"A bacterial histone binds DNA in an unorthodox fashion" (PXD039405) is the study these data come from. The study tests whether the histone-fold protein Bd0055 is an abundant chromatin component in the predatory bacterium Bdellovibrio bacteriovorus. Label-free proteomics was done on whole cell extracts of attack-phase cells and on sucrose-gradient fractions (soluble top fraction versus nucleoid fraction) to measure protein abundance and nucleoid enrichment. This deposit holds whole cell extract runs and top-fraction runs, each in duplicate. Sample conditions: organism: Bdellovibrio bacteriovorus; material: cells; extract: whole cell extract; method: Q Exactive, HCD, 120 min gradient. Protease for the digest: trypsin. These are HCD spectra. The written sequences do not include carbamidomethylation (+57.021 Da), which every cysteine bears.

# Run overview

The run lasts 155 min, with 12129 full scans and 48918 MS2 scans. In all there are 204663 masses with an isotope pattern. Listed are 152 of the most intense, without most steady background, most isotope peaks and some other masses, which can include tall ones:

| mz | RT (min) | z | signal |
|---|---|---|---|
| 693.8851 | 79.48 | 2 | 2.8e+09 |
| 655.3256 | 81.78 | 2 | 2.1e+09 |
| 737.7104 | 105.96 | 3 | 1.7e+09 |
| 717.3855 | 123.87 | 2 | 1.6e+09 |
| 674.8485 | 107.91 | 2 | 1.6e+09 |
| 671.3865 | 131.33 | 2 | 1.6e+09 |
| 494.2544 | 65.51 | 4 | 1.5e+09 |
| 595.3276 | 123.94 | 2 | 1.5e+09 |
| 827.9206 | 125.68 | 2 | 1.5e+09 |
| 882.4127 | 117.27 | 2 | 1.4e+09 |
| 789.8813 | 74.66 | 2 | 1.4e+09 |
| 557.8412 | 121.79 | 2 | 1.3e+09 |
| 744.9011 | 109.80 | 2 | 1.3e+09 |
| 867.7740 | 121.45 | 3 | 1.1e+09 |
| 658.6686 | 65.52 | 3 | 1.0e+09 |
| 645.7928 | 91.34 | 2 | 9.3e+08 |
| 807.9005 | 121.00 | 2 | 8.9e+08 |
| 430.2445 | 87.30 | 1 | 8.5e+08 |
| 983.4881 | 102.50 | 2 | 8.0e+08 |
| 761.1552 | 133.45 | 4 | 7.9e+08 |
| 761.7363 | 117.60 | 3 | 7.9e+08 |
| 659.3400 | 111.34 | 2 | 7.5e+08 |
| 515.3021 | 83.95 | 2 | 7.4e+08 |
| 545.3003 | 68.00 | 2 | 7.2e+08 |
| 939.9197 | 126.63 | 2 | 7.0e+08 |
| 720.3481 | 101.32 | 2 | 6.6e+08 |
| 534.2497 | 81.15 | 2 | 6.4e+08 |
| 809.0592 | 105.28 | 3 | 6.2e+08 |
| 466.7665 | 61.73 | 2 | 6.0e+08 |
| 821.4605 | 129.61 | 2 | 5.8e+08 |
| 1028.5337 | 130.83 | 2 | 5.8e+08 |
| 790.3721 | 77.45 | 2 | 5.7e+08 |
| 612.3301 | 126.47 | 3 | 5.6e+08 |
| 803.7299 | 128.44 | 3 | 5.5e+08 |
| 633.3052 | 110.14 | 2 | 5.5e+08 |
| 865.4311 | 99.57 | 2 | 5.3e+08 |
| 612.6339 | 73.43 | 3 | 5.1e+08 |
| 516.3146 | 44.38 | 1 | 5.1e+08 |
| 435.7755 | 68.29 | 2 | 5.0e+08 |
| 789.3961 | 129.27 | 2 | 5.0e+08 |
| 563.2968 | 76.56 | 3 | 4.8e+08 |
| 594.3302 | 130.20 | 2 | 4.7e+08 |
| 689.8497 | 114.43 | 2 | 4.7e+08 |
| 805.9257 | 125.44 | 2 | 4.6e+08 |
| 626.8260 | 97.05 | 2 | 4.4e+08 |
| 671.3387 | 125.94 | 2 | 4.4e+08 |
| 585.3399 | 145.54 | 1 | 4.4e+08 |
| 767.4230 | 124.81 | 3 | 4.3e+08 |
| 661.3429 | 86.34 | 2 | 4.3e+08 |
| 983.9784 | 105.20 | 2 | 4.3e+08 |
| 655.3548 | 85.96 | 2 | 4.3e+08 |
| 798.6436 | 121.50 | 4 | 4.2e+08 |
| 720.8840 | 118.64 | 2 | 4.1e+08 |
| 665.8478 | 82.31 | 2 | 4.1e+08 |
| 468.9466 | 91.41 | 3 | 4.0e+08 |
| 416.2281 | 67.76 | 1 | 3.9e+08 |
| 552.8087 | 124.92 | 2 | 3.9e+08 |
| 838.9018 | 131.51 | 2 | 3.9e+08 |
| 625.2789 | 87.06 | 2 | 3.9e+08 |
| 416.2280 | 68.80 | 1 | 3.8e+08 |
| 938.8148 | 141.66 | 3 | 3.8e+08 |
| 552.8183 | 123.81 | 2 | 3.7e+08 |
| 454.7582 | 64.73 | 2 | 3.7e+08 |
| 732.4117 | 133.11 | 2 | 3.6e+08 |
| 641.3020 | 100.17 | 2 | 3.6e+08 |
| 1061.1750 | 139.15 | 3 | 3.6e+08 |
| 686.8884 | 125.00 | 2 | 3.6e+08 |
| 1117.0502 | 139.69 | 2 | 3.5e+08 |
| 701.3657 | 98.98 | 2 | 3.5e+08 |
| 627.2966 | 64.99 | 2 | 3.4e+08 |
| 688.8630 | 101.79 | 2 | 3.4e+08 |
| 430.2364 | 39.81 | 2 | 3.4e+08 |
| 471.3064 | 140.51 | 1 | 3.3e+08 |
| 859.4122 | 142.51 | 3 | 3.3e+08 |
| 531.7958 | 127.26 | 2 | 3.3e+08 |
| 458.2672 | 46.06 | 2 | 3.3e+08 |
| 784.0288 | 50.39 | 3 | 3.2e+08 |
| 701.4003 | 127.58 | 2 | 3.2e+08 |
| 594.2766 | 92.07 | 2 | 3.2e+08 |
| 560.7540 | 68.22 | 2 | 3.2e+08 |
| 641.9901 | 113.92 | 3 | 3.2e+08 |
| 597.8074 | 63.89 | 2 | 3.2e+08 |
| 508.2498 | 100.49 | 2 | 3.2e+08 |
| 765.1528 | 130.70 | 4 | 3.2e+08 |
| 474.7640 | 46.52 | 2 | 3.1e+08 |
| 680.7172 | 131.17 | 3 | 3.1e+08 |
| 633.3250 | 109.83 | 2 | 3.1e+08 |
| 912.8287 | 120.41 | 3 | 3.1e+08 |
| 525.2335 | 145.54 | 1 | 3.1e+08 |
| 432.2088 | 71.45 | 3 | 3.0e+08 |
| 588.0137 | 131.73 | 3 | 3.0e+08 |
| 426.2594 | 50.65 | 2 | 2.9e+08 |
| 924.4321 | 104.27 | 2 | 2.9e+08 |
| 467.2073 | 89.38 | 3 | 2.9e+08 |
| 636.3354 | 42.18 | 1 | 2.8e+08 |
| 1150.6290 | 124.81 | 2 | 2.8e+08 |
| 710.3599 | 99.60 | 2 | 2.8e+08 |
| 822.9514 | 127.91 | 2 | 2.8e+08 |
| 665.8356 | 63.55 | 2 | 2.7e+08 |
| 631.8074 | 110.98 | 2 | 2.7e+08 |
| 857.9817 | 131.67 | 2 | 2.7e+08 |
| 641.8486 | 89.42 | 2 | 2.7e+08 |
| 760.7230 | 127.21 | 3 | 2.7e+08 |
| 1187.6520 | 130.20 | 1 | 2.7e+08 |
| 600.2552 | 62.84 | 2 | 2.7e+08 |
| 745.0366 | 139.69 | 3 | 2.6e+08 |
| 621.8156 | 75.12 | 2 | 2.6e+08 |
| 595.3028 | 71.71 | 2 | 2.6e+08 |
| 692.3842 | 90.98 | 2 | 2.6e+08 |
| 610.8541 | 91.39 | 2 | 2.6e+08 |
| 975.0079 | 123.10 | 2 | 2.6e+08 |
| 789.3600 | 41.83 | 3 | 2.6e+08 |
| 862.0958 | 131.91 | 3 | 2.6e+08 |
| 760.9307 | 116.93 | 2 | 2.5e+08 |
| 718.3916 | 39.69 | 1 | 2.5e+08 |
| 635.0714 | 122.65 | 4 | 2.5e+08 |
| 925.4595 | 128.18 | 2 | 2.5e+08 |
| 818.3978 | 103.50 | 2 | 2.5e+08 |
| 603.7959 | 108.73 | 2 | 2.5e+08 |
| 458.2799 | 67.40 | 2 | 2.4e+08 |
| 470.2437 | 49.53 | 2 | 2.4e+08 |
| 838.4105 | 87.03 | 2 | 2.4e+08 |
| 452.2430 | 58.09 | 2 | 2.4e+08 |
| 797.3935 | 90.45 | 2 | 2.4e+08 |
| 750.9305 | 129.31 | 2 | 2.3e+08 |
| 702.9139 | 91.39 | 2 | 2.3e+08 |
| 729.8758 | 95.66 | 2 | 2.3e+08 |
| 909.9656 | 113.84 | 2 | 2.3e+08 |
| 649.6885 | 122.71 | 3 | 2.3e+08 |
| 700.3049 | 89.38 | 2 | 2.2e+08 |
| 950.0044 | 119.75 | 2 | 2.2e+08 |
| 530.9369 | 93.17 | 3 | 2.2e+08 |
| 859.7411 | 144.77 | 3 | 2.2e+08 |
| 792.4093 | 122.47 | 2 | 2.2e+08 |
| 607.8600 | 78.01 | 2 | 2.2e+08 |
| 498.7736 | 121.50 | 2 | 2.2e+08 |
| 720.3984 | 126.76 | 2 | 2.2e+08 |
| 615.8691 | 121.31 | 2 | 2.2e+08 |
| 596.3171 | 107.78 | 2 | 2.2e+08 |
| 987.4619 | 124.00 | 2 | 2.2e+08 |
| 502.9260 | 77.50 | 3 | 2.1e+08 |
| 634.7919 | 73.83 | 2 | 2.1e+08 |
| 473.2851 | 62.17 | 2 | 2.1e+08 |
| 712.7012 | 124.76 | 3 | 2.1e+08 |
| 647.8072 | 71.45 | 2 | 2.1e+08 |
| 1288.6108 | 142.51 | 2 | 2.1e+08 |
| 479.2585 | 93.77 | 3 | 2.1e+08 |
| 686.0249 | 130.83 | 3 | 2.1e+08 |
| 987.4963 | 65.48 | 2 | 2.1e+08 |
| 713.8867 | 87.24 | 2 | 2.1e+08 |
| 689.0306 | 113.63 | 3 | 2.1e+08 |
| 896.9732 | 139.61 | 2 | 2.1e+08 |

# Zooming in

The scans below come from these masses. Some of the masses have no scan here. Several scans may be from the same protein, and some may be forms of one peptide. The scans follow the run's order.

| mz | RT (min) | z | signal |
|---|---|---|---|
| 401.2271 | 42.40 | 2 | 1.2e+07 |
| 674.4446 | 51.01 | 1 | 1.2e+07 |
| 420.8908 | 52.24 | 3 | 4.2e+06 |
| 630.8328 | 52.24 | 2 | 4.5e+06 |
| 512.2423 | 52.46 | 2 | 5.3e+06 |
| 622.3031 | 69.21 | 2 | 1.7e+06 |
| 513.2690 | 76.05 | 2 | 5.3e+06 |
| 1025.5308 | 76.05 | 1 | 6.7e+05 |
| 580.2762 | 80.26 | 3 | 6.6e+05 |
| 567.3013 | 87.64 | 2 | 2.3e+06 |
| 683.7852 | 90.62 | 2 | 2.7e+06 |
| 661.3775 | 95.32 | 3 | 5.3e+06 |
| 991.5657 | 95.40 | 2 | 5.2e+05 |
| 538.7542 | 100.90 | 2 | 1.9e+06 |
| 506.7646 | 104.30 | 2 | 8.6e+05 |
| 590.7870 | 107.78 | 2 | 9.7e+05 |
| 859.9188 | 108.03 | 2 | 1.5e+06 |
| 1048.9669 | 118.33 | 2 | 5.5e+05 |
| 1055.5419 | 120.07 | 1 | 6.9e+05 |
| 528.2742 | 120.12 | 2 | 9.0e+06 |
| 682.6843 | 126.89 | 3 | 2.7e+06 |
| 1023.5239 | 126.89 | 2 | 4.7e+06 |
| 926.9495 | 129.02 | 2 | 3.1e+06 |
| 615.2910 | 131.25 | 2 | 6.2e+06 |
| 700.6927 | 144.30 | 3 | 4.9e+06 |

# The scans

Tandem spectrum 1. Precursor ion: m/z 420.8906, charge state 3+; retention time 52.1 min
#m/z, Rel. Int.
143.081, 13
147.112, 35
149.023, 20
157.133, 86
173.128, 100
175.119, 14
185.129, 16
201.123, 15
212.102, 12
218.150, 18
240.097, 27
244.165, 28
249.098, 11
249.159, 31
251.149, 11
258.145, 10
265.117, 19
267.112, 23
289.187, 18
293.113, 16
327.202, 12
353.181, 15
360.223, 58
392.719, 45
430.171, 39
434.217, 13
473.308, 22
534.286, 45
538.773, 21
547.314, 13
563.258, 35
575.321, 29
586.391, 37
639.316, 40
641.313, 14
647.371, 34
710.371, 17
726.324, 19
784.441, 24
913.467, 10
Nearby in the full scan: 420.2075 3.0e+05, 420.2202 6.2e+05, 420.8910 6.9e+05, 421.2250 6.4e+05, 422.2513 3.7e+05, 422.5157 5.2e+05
Ion assignments: y(1) 147.112, a(2) 157.133, b(2) 185.129, y(2)-NH3 258.145, y(7) 2+ 392.719, int YEH 430.171, b(8)-H2O 2+ 434.217, y(5) 534.286, y(9) 2+ 538.773, y(6) 647.371, y(7) 784.441, y(8) 913.467
Proposed peptides:
1. ALYEHLGTTQK: 99%
Source protein: Serine aminopeptidase S33 domain-containing protein (Bd3128, Q6MIM6)

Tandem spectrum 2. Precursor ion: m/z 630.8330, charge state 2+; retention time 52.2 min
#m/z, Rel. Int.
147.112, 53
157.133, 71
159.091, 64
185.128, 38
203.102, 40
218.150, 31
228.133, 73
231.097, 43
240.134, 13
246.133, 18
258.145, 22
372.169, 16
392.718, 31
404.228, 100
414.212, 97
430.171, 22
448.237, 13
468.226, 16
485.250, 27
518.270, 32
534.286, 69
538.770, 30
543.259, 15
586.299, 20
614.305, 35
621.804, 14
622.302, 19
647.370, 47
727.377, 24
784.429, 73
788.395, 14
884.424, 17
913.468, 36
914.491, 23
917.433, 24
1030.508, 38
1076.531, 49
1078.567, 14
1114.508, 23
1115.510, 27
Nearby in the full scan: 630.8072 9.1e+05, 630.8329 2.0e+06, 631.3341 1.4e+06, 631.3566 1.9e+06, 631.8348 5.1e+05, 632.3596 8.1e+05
Same neutral mass as scan 1, in a different charge state and at about the same time. Recurring here: scan 1's b(2), y(1), y(5), y(6), y(7), y(7) 2+, y(8) and y(9) 2+.
Ion assignments: y(1) 147.112, a(2) 157.133, b(2) 185.128, int TT 203.102, y(2)-NH3 258.145, y(7) 2+ 392.718, int YEH 430.171, y(8)-H2O 2+ 448.237, y(5) 534.286, y(9) 2+ 538.770, y(6) 647.370, b(6) 727.377, y(7) 784.429, y(8) 913.468, y(9) 1076.531
Proposed peptides:
1. ALYEHLGTTQK: 99%
Source protein: Serine aminopeptidase S33 domain-containing protein (Bd3128, Q6MIM6)

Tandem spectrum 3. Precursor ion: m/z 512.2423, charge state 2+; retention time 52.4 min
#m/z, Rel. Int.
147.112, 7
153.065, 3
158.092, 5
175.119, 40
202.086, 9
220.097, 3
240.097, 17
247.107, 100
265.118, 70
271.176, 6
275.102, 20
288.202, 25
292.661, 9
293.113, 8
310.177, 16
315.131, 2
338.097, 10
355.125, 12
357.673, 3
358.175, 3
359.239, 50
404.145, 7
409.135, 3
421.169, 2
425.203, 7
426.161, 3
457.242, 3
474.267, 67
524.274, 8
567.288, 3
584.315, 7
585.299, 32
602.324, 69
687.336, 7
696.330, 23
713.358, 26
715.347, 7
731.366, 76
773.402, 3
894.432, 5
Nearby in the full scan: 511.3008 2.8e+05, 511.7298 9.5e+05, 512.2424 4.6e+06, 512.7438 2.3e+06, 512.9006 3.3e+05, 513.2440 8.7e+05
Ion assignments: y(1)-NH3 158.092, y(1) 175.119, a(2) 265.118, y(2)-NH3 271.176, b(2)-H2O 275.102, y(2) 288.202, y(5)-H2O 2+ 292.661, b(2) 293.113, int QDA 315.131, y(6)-NH3 2+ 357.673, y(3) 359.239, b(3)-H2O 404.145, int YEQ 421.169, y(4)-NH3 457.242, y(4) 474.267, y(5)-H2O 584.315, y(5)-NH3 585.299, y(5) 602.324, y(6)-H2O 713.358, y(6) 731.366, y(7) 894.432
Proposed peptides:
1. EYEQDALR: 99%
Source protein: Serine aminopeptidase S33 domain-containing protein (Bd3128, Q6MIM6)

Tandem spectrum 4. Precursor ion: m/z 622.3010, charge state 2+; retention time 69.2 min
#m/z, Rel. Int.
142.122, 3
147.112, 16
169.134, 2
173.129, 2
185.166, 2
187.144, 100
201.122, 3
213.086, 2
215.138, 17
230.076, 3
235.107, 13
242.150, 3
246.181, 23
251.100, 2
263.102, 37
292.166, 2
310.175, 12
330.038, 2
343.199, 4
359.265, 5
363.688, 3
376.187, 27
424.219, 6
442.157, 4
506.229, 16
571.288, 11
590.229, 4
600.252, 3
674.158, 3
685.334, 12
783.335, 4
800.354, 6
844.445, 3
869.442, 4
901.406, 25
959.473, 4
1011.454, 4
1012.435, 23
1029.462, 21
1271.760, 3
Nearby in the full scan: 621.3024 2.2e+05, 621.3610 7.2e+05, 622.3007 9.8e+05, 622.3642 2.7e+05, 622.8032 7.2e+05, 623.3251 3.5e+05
Ion assignments: y(1) 147.112, a(2) 187.144, b(2) 215.138, int DN 230.076, int LQ 242.150, y(2)-H2O 292.166, y(2) 310.175, b(3) 343.199, y(3) 424.219, y(8)-H2O 2+ 506.229, y(4) 571.288, y(5) 685.334, y(6)-NH3 783.335, y(6) 800.354, y(7) 901.406, y(8)-H2O 1011.454, y(8)-NH3 1012.435, y(8) 1029.462
Proposed peptides:
1. TLQTDNFNYK: 99%
Source protein: Penicillin G acylase (Bd2313, Q6MKS0)

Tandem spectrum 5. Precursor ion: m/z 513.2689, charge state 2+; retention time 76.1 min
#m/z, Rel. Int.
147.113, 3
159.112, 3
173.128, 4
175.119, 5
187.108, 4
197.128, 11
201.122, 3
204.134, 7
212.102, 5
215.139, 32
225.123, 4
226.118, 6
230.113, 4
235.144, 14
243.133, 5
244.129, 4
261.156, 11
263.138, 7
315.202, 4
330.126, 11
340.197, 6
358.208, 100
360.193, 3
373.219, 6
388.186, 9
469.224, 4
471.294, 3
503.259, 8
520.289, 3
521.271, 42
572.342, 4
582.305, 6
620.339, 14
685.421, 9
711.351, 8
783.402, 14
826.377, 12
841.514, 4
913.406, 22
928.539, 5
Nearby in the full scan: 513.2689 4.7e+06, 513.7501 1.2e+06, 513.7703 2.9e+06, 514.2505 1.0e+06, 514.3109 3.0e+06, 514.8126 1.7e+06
Ion assignments: y(1) 147.113, y(2)-NH3 187.108, y(2) 204.134, int PGG 212.102, a(2) 215.139, b(2)-H2O 225.123, int YV-CO 235.144, b(2) 243.133, y(3)-NH3 244.129, y(3) 261.156, int YV 263.138, y(4)-H2O 340.197, y(4) 358.208, int VYP 360.193, b(3)-H2O 388.186, y(5) 521.271, y(6) 620.339, y(7) 783.402
Proposed peptides:
1. ELYVYPGGK: 99%
Source protein: Serine aminopeptidase S33 domain-containing protein (Bd3128, Q6MIM6)
Looks chimeric with: ISDELMYR (2+, m/z 513.75): y(1) 175.119, b(2) 201.122, y(3) 469.224, y(4) 582.305, y(5) 711.351, y(6) 826.377, y(7) 913.406

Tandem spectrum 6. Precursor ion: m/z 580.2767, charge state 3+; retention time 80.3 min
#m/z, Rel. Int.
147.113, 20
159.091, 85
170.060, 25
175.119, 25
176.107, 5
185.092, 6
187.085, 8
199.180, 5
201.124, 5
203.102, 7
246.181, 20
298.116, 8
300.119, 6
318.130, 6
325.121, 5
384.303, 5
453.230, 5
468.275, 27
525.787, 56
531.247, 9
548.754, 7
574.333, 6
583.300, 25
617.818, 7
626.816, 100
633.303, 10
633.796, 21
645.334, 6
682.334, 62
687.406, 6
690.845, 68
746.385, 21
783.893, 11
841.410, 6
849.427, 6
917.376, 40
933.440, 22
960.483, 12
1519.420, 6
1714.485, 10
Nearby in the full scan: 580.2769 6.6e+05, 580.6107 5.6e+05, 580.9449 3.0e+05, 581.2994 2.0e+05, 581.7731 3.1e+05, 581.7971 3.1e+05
Ion assignments: immonium W 159.091, y(1) 175.119, y(7) 2+ 468.275, y(8) 2+ 525.787, y(9) 2+ 583.300, y(10)-H2O 2+ 617.818, y(10) 2+ 626.816, y(11)-NH3 2+ 682.334, y(11) 2+ 690.845, y(12) 2+ 783.893
Proposed peptides:
1. GDWQSDDRYQTLVR: 99%
Source protein: Penicillin G acylase (Bd2313, Q6MKS0)

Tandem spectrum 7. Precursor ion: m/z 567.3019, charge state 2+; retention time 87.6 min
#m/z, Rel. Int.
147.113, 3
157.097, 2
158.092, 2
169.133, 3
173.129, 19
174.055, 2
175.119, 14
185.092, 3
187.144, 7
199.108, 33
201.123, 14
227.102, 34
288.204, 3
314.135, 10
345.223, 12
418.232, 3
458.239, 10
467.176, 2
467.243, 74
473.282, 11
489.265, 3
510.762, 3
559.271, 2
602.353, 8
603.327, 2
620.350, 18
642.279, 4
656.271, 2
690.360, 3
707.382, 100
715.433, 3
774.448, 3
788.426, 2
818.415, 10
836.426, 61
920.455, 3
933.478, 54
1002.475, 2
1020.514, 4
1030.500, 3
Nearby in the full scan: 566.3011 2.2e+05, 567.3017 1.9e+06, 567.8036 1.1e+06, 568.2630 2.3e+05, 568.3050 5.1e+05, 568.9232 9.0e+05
Ion assignments: int SP-CO 157.097, y(1)-NH3 158.092, a(2) 173.129, y(1) 175.119, int SP 185.092, int PE-CO 199.108, b(2) 201.123, int PE 227.102, y(2) 288.204, int SPE 314.135, y(3) 345.223, y(8)-H2O 2+ 458.239, y(8) 2+ 467.243, y(4) 473.282, y(9) 2+ 510.762, y(5)-NH3 603.327, y(5) 620.350, y(6)-NH3 690.360, y(6) 707.382, y(7)-H2O 818.415, y(7) 836.426, y(8) 933.478, y(9) 1020.514
Proposed peptides:
1. LSPESFQGLR: 99%
Source protein: Penicillin G acylase (Bd2313, Q6MKS0)

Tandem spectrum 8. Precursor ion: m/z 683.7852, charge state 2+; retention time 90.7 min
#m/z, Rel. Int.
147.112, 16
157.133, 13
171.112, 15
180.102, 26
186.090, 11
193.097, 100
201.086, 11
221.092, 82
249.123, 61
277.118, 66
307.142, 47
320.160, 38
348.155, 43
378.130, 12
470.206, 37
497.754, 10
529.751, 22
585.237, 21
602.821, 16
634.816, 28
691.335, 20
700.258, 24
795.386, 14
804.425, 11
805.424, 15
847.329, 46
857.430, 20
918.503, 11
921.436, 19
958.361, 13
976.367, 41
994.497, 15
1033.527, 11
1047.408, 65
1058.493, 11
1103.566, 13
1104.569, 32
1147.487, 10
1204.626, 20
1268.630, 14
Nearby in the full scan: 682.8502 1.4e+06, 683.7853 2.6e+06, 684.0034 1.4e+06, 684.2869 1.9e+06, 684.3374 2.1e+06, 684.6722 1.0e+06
Ion assignments: y(1) 147.112, int VA 171.112, a(2) 193.097, int AE 201.086, b(2) 221.092, y(2) 307.142, b(3) 320.160, int FDD 378.130, y(3) 470.206, y(4) 585.237, y(5) 700.258, y(6) 847.329, y(7)-H2O 958.361, y(7) 976.367, y(8) 1047.408
Proposed peptides:
1. GYVAEFDDYCK: 99%
Source protein: Serine aminopeptidase S33 domain-containing protein (Bd3128, Q6MIM6)
Looks chimeric with: FEAISAYPIHGM(+15.99)EEAAGIK (3+, m/z 684.00): b(2) 277.118, b(3) 348.155, y(9) 921.436, y(10) 1058.493, y(12) 1268.630

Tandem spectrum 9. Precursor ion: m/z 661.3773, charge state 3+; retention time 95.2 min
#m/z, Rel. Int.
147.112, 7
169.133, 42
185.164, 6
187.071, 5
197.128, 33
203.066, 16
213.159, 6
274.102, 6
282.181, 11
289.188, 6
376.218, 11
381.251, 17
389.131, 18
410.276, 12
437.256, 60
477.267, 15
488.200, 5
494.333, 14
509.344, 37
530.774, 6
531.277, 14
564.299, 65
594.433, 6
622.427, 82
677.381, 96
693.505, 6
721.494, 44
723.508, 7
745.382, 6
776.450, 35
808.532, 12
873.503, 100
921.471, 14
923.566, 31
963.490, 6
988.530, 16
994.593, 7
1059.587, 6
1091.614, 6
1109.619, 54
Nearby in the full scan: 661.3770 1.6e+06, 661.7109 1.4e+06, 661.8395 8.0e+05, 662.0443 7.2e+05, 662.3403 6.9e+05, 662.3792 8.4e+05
Ion assignments: y(1) 147.112, int LV-CO 185.164, int DA 187.071, b(4)-NH3 2+ 197.128, int SD 203.066, int LV 213.159, int SDA 274.102, int PAL 282.181, y(3) 289.188, y(4) 376.218, int PALV 381.251, int SDAD 389.131, b(4) 410.276, y(9) 2+ 437.256, y(5) 477.267, int PALVI 494.333, b(5) 509.344, y(6) 564.299, a(6) 594.433, b(6) 622.427, y(7) 677.381, a(7) 693.505, b(7) 721.494, y(8) 776.450, b(8) 808.532, y(9) 873.503, y(10) 988.530, b(10) 994.593, b(11)-H2O 1091.614, b(11) 1109.619
Proposed peptides:
1. KPALVIVSDADPVISTSAAK: 99%
Source protein: Serine aminopeptidase S33 domain-containing protein (Bd3128, Q6MIM6)

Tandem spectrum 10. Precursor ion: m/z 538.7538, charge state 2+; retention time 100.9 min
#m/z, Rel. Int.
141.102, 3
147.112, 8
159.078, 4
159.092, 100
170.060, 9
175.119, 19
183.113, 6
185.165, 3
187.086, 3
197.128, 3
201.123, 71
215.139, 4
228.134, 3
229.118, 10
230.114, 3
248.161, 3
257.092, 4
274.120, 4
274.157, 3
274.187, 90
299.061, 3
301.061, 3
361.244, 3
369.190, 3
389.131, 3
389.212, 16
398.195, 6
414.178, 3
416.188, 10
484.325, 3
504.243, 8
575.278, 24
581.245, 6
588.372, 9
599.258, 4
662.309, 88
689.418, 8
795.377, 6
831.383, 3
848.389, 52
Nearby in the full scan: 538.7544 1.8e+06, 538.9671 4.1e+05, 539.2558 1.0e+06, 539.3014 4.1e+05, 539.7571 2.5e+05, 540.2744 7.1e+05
Ion assignments: int SA 159.078, immonium W 159.092, y(1) 175.119, a(2) 201.123, b(2) 229.118, int WS 274.120, y(2) 274.187, int SADD 389.131, y(3) 389.212, y(7)-NH3 2+ 416.188, y(4) 504.243, y(5) 575.278, y(6) 662.309, y(7) 848.389
Proposed peptides:
1. DLWSADDVR: 99%
Source protein: Penicillin G acylase (Bd2313, Q6MKS0)
Looks chimeric with: EFHNALTLTGAVLTK (3+, m/z 538.97): y(1) 147.112, y(2) 248.161, y(3) 361.244, b(3) 414.178, y(6) 588.372, b(5) 599.258, y(7) 689.418

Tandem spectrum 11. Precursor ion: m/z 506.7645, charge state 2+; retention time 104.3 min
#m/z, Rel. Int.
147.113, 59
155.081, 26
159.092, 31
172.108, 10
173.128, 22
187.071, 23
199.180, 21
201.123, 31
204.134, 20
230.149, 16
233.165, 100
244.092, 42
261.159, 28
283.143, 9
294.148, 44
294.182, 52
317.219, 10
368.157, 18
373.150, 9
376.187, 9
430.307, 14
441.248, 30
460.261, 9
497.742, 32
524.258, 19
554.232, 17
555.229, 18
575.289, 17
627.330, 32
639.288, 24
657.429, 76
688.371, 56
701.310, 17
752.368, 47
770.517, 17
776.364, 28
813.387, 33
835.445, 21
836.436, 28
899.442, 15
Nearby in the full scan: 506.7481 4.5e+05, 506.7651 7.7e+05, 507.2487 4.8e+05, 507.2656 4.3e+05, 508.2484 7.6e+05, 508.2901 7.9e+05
Ion assignments: y(1) 147.113, y(2)-CH4SO 230.149, a(2) 233.165, b(2) 261.159, y(2) 294.148, y(3)-NH3 376.187, y(4)-CH4SO 460.261, y(4) 524.258, y(5)-CH4SO 575.289, y(5) 639.288, y(6)-CH4SO 688.371, y(6) 752.368, y(7) 899.442
Proposed peptides:
1. IFLDMVM(+15.99)K: 90%
2. IFLDM(+15.99)VMK: 5%
Source protein: Serine aminopeptidase S33 domain-containing protein (Bd3128, Q6MIM6)
Looks chimeric with: AGDIGAVIGLK (2+, m/z 507.30): b(3) 244.092, y(3) 317.219, y(7) 657.429, y(8) 770.517

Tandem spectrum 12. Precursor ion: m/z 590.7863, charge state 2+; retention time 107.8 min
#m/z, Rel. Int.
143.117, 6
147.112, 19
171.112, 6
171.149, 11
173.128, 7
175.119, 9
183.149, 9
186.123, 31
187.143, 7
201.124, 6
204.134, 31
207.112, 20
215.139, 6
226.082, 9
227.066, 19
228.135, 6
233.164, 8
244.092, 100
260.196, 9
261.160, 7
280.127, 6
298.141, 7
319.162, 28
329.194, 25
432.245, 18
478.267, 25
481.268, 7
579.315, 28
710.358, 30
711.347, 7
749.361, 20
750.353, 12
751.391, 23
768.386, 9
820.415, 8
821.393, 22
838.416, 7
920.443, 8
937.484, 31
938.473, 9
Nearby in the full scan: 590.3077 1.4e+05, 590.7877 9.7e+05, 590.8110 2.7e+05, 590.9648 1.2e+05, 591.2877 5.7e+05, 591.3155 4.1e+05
Ion assignments: y(1) 147.112, y(2)-H2O 186.123, y(2) 204.134, b(2)-H2O 226.082, b(2)-NH3 227.066, int QV 228.135, int FL-CO 233.164, b(2) 244.092, int FL 261.160, y(3) 319.162, y(4) 432.245, y(5) 579.315, y(6) 710.358, y(7)-H2O 820.415, y(7)-NH3 821.393, y(7) 838.416, y(8)-NH3 920.443, y(8) 937.484
Proposed peptides:
1. DQVQMFLDGK: 99%
Source protein: Penicillin G acylase (Bd2313, Q6MKS0)

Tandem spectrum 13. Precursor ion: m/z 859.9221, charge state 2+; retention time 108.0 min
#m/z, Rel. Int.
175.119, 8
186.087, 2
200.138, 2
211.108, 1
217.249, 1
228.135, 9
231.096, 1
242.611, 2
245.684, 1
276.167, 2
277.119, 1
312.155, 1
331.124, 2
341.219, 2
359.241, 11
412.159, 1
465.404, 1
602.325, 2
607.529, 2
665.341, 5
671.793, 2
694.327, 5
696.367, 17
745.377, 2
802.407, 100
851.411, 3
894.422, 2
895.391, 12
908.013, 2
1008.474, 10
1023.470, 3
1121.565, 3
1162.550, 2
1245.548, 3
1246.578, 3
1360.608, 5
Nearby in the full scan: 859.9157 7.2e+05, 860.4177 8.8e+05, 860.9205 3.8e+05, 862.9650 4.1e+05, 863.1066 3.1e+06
Relative to scan 3, this peptide measures about 695.36 Da heavier. The peaks in common include scan 3's y(1), y(3), y(5) and y(7).
Ion assignments: y(1) 175.119, int PDV 312.155, y(3) 359.241, y(5) 602.325, b(11)-H2O 2+ 671.793, b(6) 696.367, y(13) 2+ 802.407, parent-NH3 2+ 851.411, y(7) 894.422, y(8) 1023.470, y(9)-NH3 1162.550, b(11) 1360.608
Proposed peptides:
1. DPDVIREYEQDALR: 90%
Source protein: Serine aminopeptidase S33 domain-containing protein (Bd3128, Q6MIM6)

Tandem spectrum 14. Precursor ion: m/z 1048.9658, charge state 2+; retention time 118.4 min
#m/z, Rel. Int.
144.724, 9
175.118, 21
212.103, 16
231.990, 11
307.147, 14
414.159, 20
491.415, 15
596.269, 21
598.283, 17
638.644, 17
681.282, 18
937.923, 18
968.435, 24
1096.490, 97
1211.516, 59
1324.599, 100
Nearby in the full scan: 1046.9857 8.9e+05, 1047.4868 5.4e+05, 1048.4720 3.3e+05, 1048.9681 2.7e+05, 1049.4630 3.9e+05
Ion assignments: y(1) 175.118, b(2) 212.103, int PNSD 414.159, y(4) 596.269, y(8) 968.435, y(10) 1096.490, y(11) 1211.516, y(12) 1324.599
Proposed peptides:
1. NPNSDMILDGASGLDEYER with an M+1 precursor: 85%
Source protein: Penicillin G acylase (Bd2313, Q6MKS0)

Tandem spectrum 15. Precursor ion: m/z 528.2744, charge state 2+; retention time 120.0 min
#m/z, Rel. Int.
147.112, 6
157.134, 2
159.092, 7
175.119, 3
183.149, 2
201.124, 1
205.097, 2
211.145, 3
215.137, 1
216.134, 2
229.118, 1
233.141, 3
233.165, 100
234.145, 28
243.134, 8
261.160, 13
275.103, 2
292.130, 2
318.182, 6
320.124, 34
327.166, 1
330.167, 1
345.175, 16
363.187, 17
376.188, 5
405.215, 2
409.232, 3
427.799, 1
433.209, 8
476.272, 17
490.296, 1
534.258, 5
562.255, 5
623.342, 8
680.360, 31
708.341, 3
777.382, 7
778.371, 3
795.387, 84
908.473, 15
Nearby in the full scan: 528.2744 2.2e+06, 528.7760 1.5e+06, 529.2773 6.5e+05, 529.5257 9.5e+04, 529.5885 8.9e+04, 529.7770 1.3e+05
Ion assignments: y(1) 147.112, int LD-CO 201.124, int GF 205.097, int LE-CO 215.137, y(2)-H2O 216.134, int LD 229.118, a(2) 233.165, y(2) 234.145, int LE 243.134, b(2) 261.160, int GFL 318.182, int DGF 320.124, int LES 330.167, y(3)-H2O 345.175, y(3) 363.187, b(3) 376.188, a(4) 405.215, b(4) 433.209, y(4) 476.272, y(5) 623.342, y(6) 680.360, y(7)-H2O 777.382, y(7)-NH3 778.371, y(7) 795.387, y(8) 908.473
Proposed peptides:
1. FLDGFLESK: 99%
Source protein: Serine aminopeptidase S33 domain-containing protein (Bd3128, Q6MIM6)

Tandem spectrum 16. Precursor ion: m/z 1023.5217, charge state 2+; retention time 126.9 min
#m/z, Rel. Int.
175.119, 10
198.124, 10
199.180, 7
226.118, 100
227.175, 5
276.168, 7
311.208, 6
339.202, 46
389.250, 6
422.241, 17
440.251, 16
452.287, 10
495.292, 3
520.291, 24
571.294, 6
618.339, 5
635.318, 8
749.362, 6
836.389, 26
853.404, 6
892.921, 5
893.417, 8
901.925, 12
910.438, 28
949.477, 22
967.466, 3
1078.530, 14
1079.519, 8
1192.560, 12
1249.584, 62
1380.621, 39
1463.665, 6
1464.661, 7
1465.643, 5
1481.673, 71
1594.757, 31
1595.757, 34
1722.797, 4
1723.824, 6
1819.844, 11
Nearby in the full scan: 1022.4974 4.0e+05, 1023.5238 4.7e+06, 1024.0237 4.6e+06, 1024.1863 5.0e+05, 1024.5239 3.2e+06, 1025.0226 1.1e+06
Ion assignments: y(1) 175.119, int PQ-CO 198.124, a(2) 199.180, int PQ 226.118, b(2) 227.175, y(2) 276.168, int LPQ 339.202, y(3) 389.250, int PQIT 440.251, b(4) 452.287, y(4) 520.291, int PQITM 571.294, y(5) 635.318, y(6) 749.362, y(7) 836.389, y(15)-NH3 2+ 853.404, y(16)-NH3 2+ 901.925, y(16) 2+ 910.438, y(8) 949.477, y(10) 1192.560, y(11) 1249.584, y(12) 1380.621, y(13)-H2O 1463.665, y(13)-H2O isotope 1464.661, y(13) 1481.673, y(14) 1594.757, y(14) isotope 1595.757
Proposed peptides:
1. LLPQITMGNELSNDMLTR: 99%
Source protein: Serine aminopeptidase S33 domain-containing protein (Bd3128, Q6MIM6)

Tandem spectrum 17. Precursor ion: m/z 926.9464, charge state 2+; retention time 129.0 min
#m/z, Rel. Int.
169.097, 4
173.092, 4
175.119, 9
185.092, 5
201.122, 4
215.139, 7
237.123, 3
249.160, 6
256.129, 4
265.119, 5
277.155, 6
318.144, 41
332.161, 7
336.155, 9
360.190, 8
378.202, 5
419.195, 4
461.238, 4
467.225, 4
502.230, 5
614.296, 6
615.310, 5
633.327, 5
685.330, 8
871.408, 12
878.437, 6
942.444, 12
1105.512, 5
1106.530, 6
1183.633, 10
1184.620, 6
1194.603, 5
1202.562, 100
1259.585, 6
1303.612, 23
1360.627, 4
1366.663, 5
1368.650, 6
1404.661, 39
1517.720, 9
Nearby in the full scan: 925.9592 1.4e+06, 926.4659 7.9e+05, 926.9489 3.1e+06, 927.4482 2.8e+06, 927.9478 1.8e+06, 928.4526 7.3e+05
Ion assignments: b(2) 173.092, y(1) 175.119, int LT 215.139, int TY-CO 237.123, int YL-CO 249.160, int TY 265.119, int YL 277.155, b(3)-H2O 318.144, int PYA 332.161, b(3) 336.155, int TYL-H2O 360.190, int TYL 378.202, y(3) 467.225, y(4) 614.296, b(6)-H2O 633.327, y(5) 685.330, y(6) 871.408, y(7) 942.444, y(8) 1105.512, y(9) 1202.562, y(10) 1303.612, b(12)-H2O 1368.650, y(11) 1404.661
Proposed peptides:
1. ATYLTTPYAWAFYER: 99%
Source protein: Penicillin G acylase (Bd2313, Q6MKS0)

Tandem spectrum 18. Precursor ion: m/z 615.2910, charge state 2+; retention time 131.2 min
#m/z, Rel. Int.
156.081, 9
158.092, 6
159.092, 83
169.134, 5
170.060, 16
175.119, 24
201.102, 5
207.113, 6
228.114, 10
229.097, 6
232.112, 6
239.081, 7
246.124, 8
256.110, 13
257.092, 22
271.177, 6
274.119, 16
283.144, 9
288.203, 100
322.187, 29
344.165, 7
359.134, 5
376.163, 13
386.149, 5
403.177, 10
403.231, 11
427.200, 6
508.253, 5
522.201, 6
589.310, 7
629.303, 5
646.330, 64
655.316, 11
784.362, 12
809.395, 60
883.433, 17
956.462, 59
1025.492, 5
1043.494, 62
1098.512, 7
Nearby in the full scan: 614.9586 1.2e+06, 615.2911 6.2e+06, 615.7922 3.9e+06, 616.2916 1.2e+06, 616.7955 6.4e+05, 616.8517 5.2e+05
Ion assignments: y(1)-NH3 158.092, immonium W 159.092, y(1) 175.119, a(2) 246.124, b(2)-H2O 256.110, y(2)-NH3 271.177, b(2) 274.119, y(2) 288.203, int GWD 359.134, b(3)-H2O 403.177, y(3) 403.231, int YGWD 522.201, y(4) 589.310, y(5)-NH3 629.303, y(5) 646.330, y(6) 809.395, y(7) 956.462, y(8)-H2O 1025.492, y(8) 1043.494
Proposed peptides:
1. WSFYGWDLR: 99%
Source protein: Serine aminopeptidase S33 domain-containing protein (Bd3128, Q6MIM6)

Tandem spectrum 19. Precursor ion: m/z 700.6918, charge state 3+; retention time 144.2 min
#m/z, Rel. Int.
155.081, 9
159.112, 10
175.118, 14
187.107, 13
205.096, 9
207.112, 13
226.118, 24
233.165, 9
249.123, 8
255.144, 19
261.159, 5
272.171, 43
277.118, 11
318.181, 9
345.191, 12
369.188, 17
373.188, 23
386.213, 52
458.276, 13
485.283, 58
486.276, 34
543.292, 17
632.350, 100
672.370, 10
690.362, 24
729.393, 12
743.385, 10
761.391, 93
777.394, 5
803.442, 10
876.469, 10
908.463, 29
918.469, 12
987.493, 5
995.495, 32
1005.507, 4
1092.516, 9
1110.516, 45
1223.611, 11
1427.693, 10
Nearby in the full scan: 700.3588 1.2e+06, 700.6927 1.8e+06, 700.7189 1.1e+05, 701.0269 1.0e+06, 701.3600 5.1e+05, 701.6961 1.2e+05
Ion assignments: int PG 155.081, a(2) 159.112, y(1) 175.118, b(2) 187.107, int GF 205.096, int PGA 226.118, int FL-CO 233.165, int FE-CO 249.123, y(2)-NH3 255.144, int FL 261.159, y(2) 272.171, int FE 277.118, int FLG 318.181, y(3)-NH3 369.188, int PGAF 373.188, y(3) 386.213, y(4) 485.283, int PGAFLG 543.292, y(5) 632.350, b(7) 672.370, b(8) 729.393, y(6)-H2O 743.385, y(6) 761.391, b(9) 876.469, y(7) 908.463, y(8) 995.495, y(9)-H2O 1092.516, y(9) 1110.516, y(10) 1223.611, y(12) 1427.693
Proposed peptides:
1. VSPGAFLGFLDSFEFVNPR with an M+1 precursor: 99%
Source protein: Serine aminopeptidase S33 domain-containing protein (Bd3128, Q6MIM6)

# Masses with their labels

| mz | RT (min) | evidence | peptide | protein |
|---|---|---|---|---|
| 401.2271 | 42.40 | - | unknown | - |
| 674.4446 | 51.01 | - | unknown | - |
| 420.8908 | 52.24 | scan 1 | ALYEHLGTTQK | Serine aminopeptidase S33 domain-containing protein (Q6MIM6) |
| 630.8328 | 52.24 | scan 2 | ALYEHLGTTQK | Serine aminopeptidase S33 domain-containing protein (Q6MIM6) |
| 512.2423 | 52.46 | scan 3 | EYEQDALR | Serine aminopeptidase S33 domain-containing protein (Q6MIM6) |
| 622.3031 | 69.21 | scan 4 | TLQTDNFNYK | Penicillin G acylase (Q6MKS0) |
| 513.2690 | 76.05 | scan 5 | ELYVYPGGK | Serine aminopeptidase S33 domain-containing protein (Q6MIM6) |
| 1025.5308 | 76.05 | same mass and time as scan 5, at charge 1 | ELYVYPGGK | Serine aminopeptidase S33 domain-containing protein (Q6MIM6) |
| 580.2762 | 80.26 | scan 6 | GDWQSDDRYQTLVR | Penicillin G acylase (Q6MKS0) |
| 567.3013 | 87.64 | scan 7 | LSPESFQGLR | Penicillin G acylase (Q6MKS0) |
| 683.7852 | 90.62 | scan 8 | GYVAEFDDYCK | Serine aminopeptidase S33 domain-containing protein (Q6MIM6) |
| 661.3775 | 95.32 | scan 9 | KPALVIVSDADPVISTSAAK | Serine aminopeptidase S33 domain-containing protein (Q6MIM6) |
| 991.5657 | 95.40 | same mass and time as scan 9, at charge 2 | KPALVIVSDADPVISTSAAK | Serine aminopeptidase S33 domain-containing protein (Q6MIM6) |
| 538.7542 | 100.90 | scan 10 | DLWSADDVR | Penicillin G acylase (Q6MKS0) |
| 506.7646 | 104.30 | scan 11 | IFLDMVM(+15.99)K (site uncertain) | Serine aminopeptidase S33 domain-containing protein (Q6MIM6) |
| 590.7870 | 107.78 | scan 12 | DQVQMFLDGK | Penicillin G acylase (Q6MKS0) |
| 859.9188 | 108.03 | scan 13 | DPDVIREYEQDALR | Serine aminopeptidase S33 domain-containing protein (Q6MIM6) |
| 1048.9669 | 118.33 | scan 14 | NPNSDMILDGASGLDEYER with an M+1 precursor | Penicillin G acylase (Q6MKS0) |
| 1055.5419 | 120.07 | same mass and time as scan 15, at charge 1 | FLDGFLESK | Serine aminopeptidase S33 domain-containing protein (Q6MIM6) |
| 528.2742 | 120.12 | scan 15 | FLDGFLESK | Serine aminopeptidase S33 domain-containing protein (Q6MIM6) |
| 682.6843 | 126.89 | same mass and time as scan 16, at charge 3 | LLPQITMGNELSNDMLTR | Serine aminopeptidase S33 domain-containing protein (Q6MIM6) |
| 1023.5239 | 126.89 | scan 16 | LLPQITMGNELSNDMLTR | Serine aminopeptidase S33 domain-containing protein (Q6MIM6) |
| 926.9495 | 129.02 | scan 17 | ATYLTTPYAWAFYER | Penicillin G acylase (Q6MKS0) |
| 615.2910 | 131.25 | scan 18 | WSFYGWDLR | Serine aminopeptidase S33 domain-containing protein (Q6MIM6) |
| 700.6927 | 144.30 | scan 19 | VSPGAFLGFLDSFEFVNPR with an M+1 precursor | Serine aminopeptidase S33 domain-containing protein (Q6MIM6) |

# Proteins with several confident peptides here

- Scans 1, 2, 3, 5, 8, 9, 11, 13, 15, 16, 18 and 19: 11 peptides of Serine aminopeptidase S33 domain-containing protein (Bd3128, Q6MIM6). These scans cover residues 56-64, 74-84, 88-95, 158-189, 193-211, 217-256 and 275-283 of its 283 residues.
- Scans 4, 6, 7, 10, 12, 14 and 17: 7 peptides of Penicillin G acylase (Bd2313, Q6MKS0). These scans cover residues 176-185, 418-436, 470-483, 489-507, 574-588 and 710-719 of its 743 residues.